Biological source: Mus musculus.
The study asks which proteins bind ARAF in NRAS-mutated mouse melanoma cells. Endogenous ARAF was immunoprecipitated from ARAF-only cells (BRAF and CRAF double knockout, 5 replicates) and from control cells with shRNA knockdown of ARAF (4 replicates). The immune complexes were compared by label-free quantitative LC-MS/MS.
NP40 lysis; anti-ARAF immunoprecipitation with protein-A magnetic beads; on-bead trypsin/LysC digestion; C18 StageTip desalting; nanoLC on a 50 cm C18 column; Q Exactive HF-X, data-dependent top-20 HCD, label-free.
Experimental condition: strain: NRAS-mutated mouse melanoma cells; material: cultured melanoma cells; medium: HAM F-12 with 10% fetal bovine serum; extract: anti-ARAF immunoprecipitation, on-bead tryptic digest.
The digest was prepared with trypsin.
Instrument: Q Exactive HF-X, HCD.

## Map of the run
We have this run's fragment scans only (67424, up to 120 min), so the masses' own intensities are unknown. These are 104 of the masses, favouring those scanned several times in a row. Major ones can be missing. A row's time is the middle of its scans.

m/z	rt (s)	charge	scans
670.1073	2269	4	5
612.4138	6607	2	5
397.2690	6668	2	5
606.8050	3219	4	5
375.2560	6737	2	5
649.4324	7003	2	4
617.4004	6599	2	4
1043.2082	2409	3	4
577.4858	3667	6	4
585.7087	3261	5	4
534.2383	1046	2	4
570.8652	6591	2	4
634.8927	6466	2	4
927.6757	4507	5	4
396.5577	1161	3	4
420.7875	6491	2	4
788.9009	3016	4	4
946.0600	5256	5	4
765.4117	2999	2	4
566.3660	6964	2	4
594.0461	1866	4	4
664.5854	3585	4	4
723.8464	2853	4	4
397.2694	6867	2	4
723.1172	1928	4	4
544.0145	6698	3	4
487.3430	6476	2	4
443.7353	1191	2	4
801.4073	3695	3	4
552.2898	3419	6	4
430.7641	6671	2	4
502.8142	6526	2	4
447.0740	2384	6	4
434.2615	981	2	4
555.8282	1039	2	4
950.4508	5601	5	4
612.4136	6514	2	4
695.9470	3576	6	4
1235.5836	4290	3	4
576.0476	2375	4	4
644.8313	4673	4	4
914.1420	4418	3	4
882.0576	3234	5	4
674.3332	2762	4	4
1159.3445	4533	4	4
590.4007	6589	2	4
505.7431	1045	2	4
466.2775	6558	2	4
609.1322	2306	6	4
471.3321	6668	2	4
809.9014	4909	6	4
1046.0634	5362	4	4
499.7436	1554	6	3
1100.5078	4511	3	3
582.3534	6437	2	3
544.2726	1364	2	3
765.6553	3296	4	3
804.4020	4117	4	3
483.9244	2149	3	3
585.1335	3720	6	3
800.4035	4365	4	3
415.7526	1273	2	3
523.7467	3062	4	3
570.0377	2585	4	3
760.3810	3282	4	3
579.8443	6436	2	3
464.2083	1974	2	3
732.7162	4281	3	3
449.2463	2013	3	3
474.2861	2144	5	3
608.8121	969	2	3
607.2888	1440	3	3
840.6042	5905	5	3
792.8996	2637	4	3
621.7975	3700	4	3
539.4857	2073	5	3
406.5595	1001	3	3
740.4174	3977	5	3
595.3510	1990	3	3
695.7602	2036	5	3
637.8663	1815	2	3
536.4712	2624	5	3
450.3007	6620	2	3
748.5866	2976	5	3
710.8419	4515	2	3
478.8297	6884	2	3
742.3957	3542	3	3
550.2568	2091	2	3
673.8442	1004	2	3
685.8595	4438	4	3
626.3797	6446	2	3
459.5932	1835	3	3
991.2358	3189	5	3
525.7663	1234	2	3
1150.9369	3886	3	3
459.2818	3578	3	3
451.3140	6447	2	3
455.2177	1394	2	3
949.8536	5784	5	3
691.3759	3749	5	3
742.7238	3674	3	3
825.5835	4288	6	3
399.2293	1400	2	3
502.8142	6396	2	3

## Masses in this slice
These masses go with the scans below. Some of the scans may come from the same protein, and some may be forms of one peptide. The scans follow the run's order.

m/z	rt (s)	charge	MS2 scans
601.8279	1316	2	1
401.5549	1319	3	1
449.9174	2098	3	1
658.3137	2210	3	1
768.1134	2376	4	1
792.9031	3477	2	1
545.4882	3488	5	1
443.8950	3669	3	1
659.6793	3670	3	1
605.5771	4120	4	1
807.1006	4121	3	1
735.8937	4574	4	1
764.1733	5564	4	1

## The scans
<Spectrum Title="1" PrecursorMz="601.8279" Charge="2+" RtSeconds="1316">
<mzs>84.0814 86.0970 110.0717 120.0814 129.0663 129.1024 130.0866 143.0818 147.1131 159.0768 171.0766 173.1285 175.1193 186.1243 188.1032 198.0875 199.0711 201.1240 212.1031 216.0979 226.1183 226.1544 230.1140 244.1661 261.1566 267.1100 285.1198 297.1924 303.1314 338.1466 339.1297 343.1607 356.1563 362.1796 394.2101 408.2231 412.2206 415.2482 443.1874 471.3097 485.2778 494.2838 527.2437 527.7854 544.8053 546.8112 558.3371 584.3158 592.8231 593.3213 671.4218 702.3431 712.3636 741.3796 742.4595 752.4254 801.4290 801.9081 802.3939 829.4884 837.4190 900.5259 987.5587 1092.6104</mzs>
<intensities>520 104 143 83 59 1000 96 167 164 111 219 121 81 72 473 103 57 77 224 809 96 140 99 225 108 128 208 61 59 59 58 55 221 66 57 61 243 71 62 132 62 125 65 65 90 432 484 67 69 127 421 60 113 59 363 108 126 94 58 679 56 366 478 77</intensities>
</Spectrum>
First choice: NTSASALSARPK
Reliability: firm
Could also be: none close
From: Probable ATP-dependent RNA helicase DDX20 (Ddx20, Q9JJY4)
Interpreted peaks:
84.08	Imm-K-NH3
86.10	Imm-L/I
129.10	y1-H2O
130.09	y1-NH3
147.11	y1
159.08	int(SA)
173.13	int(LS-CO)
188.10	a2
198.09	b2-H2O
199.07	b2-NH3
201.12	int(LS)
212.10	int(ASA-H2O)
216.10	b2
226.15	y2-H2O
230.11	int(ASA)
244.17	y2
285.12	b3-H2O
303.13	b3
356.16	b4-H2O
415.25	y8++
443.19	b5-H2O
471.31	y4
485.28	y10-H2O++
494.28	y10++
544.81	y11++
558.34	y5
592.82	p-H2O++
593.32	p-NH3++
671.42	y6
742.46	y7
829.49	y8
900.53	y9
987.56	y10

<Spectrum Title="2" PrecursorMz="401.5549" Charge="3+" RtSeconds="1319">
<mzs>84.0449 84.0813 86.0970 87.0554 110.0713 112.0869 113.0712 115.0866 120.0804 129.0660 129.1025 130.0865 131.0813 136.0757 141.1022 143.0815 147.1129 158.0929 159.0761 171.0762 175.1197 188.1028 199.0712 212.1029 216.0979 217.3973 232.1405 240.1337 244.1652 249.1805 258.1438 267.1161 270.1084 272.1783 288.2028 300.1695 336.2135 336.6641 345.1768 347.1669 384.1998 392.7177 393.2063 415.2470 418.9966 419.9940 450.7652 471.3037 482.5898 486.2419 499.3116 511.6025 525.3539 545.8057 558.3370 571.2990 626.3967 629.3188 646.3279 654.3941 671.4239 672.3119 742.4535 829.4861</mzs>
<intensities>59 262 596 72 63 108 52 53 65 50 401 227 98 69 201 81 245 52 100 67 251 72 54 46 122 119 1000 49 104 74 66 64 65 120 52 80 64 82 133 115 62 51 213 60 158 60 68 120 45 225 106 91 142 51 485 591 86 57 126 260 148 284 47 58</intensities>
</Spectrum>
Same neutral mass as scan 1, in a different charge state and at about the same time. The peaks in common include scan 1's y1, y2, y4, y5, y6, y7, y8 and y8++.
First choice: NTSASALSARPK
Reliability: firm
Could also be: none close
From: Probable ATP-dependent RNA helicase DDX20 (Ddx20, Q9JJY4)
Interpreted peaks:
84.08	Imm-K-NH3
86.10	Imm-L/I
87.06	a1
112.09	Imm-R-NH3
129.10	y1-H2O
130.09	y1-NH3
147.11	y1
188.10	a2
199.07	b2-NH3
216.10	b2
244.17	y2
336.21	y6++
415.25	y8++
450.77	y9++
471.30	y4
558.34	y5
654.39	y6-NH3
671.42	y6
742.45	y7
829.49	y8

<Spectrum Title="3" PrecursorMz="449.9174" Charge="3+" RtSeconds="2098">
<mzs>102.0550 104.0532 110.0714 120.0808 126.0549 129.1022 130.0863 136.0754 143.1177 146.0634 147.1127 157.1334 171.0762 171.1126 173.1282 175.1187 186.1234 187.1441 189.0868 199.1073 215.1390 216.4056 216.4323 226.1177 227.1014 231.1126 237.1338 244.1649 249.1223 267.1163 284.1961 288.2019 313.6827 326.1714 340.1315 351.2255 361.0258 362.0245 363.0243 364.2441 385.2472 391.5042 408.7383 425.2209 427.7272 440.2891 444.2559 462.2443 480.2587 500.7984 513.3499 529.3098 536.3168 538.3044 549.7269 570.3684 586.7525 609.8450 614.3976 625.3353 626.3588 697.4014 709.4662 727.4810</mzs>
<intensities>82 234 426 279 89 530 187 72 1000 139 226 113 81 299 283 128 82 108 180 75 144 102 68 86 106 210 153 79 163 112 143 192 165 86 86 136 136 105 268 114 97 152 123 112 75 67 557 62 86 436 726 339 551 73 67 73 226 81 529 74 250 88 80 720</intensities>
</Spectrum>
First choice: no confident match

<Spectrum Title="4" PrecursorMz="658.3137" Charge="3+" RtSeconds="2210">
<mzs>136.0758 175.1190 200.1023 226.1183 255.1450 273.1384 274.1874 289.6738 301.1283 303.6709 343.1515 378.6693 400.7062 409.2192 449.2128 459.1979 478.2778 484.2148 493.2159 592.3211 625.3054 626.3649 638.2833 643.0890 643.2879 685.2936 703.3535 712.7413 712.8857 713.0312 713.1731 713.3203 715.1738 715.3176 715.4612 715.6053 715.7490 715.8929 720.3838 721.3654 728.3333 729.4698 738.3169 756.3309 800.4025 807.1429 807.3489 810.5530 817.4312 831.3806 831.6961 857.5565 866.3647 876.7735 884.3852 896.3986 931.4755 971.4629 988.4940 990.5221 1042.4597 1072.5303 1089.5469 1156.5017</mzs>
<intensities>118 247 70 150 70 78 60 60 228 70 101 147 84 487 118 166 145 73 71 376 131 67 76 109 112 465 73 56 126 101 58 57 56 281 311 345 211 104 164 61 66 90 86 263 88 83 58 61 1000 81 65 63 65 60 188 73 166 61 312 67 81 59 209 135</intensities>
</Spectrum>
First choice: HYTGPEAQTGNPQNGFVR
Reliability: firm
Could also be: none close
From: Probable ATP-dependent RNA helicase DDX20 (Ddx20, Q9JJY4)
Interpreted peaks:
136.08	Imm-Y
175.12	y1
200.10	int(AQ)
226.12	int(PQ)
274.19	y2
301.13	b2
343.15	b6++
378.67	b7++
400.71	y7-NH3++
409.22	y7++
459.20	b4
478.28	y4
484.21	b9-H2O++
592.32	y5
685.29	b6
703.35	y6-NH3
720.38	y6
728.33	a7
738.32	b7-H2O
756.33	b7
800.40	y7-NH3
817.43	y7
884.39	b8
931.48	y8
971.46	y9-NH3
988.49	y9
1042.46	b10
1089.55	y10
1156.50	b11

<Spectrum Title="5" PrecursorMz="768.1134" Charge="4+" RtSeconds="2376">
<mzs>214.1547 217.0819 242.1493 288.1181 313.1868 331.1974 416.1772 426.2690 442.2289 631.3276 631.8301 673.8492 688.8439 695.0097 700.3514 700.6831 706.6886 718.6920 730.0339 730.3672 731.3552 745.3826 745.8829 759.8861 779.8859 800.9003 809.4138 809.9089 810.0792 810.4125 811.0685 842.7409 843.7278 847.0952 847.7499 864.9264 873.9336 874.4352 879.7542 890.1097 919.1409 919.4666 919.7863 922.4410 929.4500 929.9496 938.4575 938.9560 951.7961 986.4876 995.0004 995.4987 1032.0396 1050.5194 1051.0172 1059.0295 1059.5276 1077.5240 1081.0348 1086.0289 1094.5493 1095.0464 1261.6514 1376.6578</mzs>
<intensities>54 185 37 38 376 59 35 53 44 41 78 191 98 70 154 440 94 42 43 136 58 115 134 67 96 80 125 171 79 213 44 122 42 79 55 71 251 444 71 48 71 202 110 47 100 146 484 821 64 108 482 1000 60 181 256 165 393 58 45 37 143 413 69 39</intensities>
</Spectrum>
First choice: unknown

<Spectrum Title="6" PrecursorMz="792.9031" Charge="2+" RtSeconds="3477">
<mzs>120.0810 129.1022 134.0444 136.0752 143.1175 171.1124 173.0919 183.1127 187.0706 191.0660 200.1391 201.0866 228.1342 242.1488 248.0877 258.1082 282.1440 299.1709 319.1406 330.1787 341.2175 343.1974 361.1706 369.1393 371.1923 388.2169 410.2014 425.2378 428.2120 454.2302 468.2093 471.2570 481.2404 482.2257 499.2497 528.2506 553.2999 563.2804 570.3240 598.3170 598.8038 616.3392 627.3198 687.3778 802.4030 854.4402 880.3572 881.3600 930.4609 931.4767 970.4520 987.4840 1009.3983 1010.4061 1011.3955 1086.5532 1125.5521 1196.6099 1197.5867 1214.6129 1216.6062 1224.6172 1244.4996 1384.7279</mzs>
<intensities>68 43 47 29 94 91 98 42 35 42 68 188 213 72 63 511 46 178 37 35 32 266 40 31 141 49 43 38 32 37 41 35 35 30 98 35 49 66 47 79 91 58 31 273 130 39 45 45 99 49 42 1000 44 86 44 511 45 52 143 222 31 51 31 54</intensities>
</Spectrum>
First choice: AEGLQVGQDARVLGGD
Reliability: firm
Could also be: none close
From: Isoform 2 of Ataxin-2-like protein (Atxn2l, Q7TQH0-2) (or a close relative)
Interpreted peaks:
134.04	y1
143.12	int(GL-CO)
171.11	int(GL)
173.09	a2
187.07	int(EG)
191.07	y2
200.14	int(QV-CO)
201.09	b2
228.13	int(QV)
242.15	int(LQ)
248.09	y3
258.11	b3
299.17	int(GLQ)
341.22	int(LQV)
343.20	a4
361.17	y4
371.19	b4
428.21	int(EGLQ)
471.26	a5
481.24	b5-H2O
482.23	b5-NH3
499.25	b5
563.28	b11++
570.32	a6
598.32	b6
598.80	y12-H2O++
616.34	y6
687.38	y7
802.40	y8
930.46	y9
970.45	y10-NH3
987.48	y10
1086.55	y11
1125.55	b11
1196.61	y12-H2O
1197.59	y12-NH3
1214.61	y12

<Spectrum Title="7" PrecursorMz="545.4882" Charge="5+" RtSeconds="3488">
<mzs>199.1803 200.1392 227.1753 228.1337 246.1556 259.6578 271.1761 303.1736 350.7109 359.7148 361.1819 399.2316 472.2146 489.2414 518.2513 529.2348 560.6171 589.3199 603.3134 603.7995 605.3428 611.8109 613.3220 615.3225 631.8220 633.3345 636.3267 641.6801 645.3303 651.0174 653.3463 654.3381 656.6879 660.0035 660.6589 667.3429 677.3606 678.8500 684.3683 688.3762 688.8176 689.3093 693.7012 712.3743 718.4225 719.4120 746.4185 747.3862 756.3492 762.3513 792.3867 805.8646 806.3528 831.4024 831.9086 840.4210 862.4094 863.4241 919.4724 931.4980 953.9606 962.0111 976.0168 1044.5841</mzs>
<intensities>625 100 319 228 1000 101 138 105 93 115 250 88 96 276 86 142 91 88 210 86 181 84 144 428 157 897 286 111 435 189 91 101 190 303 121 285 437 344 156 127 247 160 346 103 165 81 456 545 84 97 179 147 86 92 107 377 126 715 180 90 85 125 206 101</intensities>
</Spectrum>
First choice: IREFSLAGGIWHGRAEGLQVGQDAR
Reliability: firm
Could also be: none close
From: Isoform 2 of Ataxin-2-like protein (Atxn2l, Q7TQH0-2) (or a close relative)
Interpreted peaks:
200.14	int(QV-CO)
228.13	int(QV)
246.16	y2
361.18	y3
399.23	b3
472.21	y4-NH3
489.24	y4
529.23	y5-NH3
560.62	y15+++
605.34	a5
613.32	b17+++
615.32	b5-H2O
633.33	b5
636.33	y18+++
645.33	y6
651.02	b18+++
660.00	y19+++
678.85	y13++
684.37	b12++
693.70	b19+++
718.42	a6
746.42	b6
747.39	y14++
831.91	y15-NH3++
840.42	y15++
919.47	b17++
931.50	b9
976.02	b18++
1044.58	b10

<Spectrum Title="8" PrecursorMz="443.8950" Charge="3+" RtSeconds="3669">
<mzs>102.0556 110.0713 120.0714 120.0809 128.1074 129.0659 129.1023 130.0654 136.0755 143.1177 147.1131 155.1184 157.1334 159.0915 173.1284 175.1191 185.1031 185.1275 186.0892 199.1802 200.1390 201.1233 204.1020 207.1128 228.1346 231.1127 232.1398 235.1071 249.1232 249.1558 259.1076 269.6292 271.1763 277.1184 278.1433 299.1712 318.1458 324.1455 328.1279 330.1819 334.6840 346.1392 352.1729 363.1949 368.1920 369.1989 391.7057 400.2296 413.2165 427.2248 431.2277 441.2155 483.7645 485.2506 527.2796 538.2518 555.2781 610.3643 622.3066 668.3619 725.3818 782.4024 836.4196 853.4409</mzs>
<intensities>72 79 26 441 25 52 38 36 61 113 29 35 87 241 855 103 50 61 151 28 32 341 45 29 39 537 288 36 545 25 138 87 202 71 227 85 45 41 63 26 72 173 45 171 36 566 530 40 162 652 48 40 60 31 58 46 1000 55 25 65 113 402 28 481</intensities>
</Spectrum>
First choice: EFSLAGGIWHGR
Reliability: firm
Could also be: none close
From: Isoform 2 of Ataxin-2-like protein (Atxn2l, Q7TQH0-2) (or a close relative)
Interpreted peaks:
102.06	a1
110.07	Imm-H
120.08	Imm-F
129.07	int(AG)
157.13	int(LA-CO)
159.09	Imm-W
173.13	int(SL-CO)
175.12	y1
185.10	y3++
185.13	int(LA)
201.12	int(SL)
207.11	int(FS-CO)
228.13	int(GGI)
232.14	y2
235.11	int(FS)
249.12	a2
259.11	b2-H2O
269.63	y4-NH3++
277.12	b2
278.14	y4++
299.17	int(LAGG)
324.15	int(WH)
334.68	y5++
346.14	b3-H2O
352.17	y3-NH3
363.19	y6++
369.20	y3
391.71	y7++
427.22	y8++
483.76	y9++
527.28	y10++
538.25	y4-NH3
555.28	y4
668.36	y5
725.38	y6
782.40	y7
836.42	y8-NH3
853.44	y8

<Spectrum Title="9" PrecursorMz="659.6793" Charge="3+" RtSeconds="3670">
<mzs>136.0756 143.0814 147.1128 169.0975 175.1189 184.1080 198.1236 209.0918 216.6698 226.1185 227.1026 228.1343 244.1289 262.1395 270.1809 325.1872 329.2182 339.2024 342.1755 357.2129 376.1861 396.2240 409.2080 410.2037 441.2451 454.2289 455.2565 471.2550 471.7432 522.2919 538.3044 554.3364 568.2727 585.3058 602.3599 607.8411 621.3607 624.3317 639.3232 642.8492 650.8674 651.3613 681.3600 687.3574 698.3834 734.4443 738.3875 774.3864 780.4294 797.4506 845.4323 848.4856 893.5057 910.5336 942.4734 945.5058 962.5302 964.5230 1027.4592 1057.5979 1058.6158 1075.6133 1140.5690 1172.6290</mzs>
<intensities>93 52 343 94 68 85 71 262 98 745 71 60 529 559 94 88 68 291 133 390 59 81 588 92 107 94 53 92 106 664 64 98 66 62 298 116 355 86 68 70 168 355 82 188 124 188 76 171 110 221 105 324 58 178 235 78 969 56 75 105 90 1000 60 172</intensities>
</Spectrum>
First choice: AAAPVQAVEPTPASPWTQR
Reliability: good
Could also be: none close
From: Probable ATP-dependent RNA helicase DDX20 (Ddx20, Q9JJY4)
Interpreted peaks:
143.08	b2
175.12	y1
471.74	y8++
538.30	b6
687.36	y5
774.39	y6
845.43	y7
942.47	y8
1140.57	y10
Likely also present: DKLNNLVLFDK [z=2] - y1 147.11, b2 244.13, y2 262.14, b3 357.21, y3 409.21, b4 471.26, y4 522.29, y5 621.36, b6 698.38, y6 734.44, b7 797.45, y7 848.49, b8 910.53, y8 962.53, b9 1057.60, y9 1075.61, b10 1172.63

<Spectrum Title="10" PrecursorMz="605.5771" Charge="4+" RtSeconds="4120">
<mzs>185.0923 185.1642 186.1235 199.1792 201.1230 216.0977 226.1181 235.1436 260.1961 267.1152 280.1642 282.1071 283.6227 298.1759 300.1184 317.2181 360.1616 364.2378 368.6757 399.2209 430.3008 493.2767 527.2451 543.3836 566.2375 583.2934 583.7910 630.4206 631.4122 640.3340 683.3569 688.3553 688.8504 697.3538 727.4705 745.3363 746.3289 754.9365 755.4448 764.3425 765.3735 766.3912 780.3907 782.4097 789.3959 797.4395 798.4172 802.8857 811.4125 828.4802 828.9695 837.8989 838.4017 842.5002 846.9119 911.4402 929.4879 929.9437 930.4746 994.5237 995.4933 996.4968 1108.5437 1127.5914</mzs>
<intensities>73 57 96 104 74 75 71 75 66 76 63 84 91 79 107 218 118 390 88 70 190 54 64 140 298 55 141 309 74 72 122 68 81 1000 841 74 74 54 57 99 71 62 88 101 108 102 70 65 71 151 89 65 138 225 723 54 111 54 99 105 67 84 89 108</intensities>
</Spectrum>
First choice: YMRDPTFVRLNPSDPSLIGLK
Reliability: firm
Could also be: none close
From: Probable ATP-dependent RNA helicase DDX20 (Ddx20, Q9JJY4)
Interpreted peaks:
185.09	int(PS)
201.12	int(SL)
260.20	y2
267.12	a2
280.16	int(PSL-H2O)
282.11	int(PSD-H2O)
283.62	b4++
298.18	int(PSL)
300.12	int(PSD)
317.22	y3
364.24	y7++
430.30	y4
543.38	y5
566.24	b4
583.79	b9++
630.42	y6
640.33	b10++
688.36	b11-H2O++
697.35	b11++
727.47	y7
746.33	b6-H2O
754.94	y14++
755.44	y14++ iso1
764.34	b6
780.39	b13-H2O++
789.40	b13++
828.48	y15++
837.90	b14-H2O++
838.40	b14-NH3++
842.50	y8
846.91	b14++
929.94	b16-H2O++
995.49	b17++

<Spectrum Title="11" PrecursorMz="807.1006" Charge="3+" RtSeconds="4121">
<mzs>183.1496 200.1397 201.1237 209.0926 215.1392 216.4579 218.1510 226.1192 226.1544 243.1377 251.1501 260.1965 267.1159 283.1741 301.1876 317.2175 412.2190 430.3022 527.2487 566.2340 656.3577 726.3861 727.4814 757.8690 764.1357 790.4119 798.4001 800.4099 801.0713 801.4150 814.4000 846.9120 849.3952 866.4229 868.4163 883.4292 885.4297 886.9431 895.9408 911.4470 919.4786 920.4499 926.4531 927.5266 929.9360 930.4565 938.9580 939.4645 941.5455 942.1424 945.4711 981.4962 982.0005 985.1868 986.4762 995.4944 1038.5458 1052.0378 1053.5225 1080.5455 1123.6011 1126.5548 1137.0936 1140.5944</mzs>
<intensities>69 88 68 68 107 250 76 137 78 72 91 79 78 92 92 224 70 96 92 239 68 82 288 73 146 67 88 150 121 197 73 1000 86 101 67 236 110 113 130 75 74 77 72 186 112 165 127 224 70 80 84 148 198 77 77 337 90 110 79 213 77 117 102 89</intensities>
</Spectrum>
The same neutral mass as scan 10, in a different charge state and at about the same time. Shared peaks include scan 10's b4, b14++, b17++, y2, y3 and y4.
First choice: YMRDPTFVRLNPSDPSLIGLK
Reliability: good
Could also be: none close
From: Probable ATP-dependent RNA helicase DDX20 (Ddx20, Q9JJY4)
Interpreted peaks:
201.12	int(SL)
260.20	y2
267.12	a2
317.22	y3
412.22	int(LNPS)
430.30	y4
566.23	b4
801.42	p-NH3+++
846.91	b14++
927.53	y17++
938.96	b16++
939.46	b16++ iso1
995.49	b17++
1052.04	b18++
1080.55	b19++
1123.60	y11-NH3
1137.09	b20++

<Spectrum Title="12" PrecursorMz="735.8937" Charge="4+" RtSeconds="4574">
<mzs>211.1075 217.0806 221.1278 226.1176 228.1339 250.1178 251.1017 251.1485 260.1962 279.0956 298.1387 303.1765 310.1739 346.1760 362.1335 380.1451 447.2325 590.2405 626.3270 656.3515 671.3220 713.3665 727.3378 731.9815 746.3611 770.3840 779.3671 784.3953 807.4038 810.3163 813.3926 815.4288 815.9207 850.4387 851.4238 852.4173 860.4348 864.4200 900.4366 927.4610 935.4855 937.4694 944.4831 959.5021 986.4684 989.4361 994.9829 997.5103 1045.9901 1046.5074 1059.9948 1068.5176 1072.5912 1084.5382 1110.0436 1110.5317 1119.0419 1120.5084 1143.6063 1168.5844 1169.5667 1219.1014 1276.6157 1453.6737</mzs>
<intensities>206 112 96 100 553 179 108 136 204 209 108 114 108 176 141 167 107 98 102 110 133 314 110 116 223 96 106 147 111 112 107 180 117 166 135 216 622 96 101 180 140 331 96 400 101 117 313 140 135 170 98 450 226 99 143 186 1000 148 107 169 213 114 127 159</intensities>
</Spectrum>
First choice: TQHLQELFSKVPFNQALVFSNLHSR
Reliability: good
Could also be: none close
From: Probable ATP-dependent RNA helicase DDX20 (Ddx20, Q9JJY4)
Interpreted peaks:
626.33	y5
656.35	b11++
713.37	y6
815.43	y14++
850.44	b7
860.43	y7
959.50	y8
997.51	b8
1072.59	y9
1084.54	b9
1143.61	y10

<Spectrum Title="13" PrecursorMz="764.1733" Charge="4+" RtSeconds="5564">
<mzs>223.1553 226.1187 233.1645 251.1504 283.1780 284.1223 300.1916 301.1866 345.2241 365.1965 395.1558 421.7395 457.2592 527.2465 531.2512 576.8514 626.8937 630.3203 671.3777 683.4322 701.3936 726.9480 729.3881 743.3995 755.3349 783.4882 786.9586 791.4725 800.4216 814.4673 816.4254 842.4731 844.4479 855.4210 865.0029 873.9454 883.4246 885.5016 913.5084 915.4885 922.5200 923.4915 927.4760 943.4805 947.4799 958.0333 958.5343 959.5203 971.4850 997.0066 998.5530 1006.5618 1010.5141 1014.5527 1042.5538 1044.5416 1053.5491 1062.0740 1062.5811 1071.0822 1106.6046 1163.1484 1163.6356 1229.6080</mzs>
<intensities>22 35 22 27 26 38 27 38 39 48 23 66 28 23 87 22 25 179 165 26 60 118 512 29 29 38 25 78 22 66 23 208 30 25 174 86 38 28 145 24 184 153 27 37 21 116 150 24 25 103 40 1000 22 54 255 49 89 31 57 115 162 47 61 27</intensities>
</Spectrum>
First choice: TRTGDVVLAEPADFESLLLSRPVLEGLR
Reliability: firm
Could also be: none close
From: Probable ATP-dependent RNA helicase DDX20 (Ddx20, Q9JJY4)
Interpreted peaks:
284.12	int(PAD)
345.22	y3
365.20	b7++
421.74	b8++
457.26	b9++
531.25	b5
626.89	y11++
630.32	b6
671.38	y18+++
683.43	y12++
701.39	a7
726.95	y13++
729.39	b7
791.47	y14++
842.47	b8
865.00	y15++
913.51	b9
922.52	y16++
958.03	y17++
958.53	y17++ iso1
1006.56	y18++
1014.55	a10
1042.55	b10
1062.07	y19-H2O++
1062.58	y19-H2O++ iso1
1071.08	y19++
1106.60	y20++
1163.15	y21++

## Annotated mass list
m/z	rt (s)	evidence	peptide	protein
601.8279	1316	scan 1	NTSASALSARPK	Ddx20
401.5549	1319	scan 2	NTSASALSARPK	Ddx20
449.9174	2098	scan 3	not assigned	-
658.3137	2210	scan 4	HYTGPEAQTGNPQNGFVR	Ddx20
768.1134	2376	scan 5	not assigned	-
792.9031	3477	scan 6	AEGLQVGQDARVLGGD	Atxn2l (or a close relative)
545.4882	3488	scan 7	IREFSLAGGIWHGRAEGLQVGQDAR	Atxn2l (or a close relative)
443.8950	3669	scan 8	EFSLAGGIWHGR	Atxn2l (or a close relative)
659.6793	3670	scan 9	AAAPVQAVEPTPASPWTQR	Ddx20
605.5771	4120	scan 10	YMRDPTFVRLNPSDPSLIGLK	Ddx20
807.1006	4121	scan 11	YMRDPTFVRLNPSDPSLIGLK	Ddx20
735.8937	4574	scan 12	TQHLQELFSKVPFNQALVFSNLHSR	Ddx20
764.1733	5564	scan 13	TRTGDVVLAEPADFESLLLSRPVLEGLR	Ddx20

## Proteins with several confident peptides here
- Scans 1, 2, 4, 9, 10, 11, 12 and 13: 6 peptides of Probable ATP-dependent RNA helicase DDX20 (Ddx20, Q9JJY4). These scans cover residues 24-42, 52-79, 258-278, 298-322, 499-510 and 616-633 of its 825 residues.
- Scans 6, 7 and 8: 3 peptides of Isoform 2 of Ataxin-2-like protein (Atxn2l, Q7TQH0-2). These scans cover residues 1045-1074 of its 1074 residues. Each could also come from a close relative.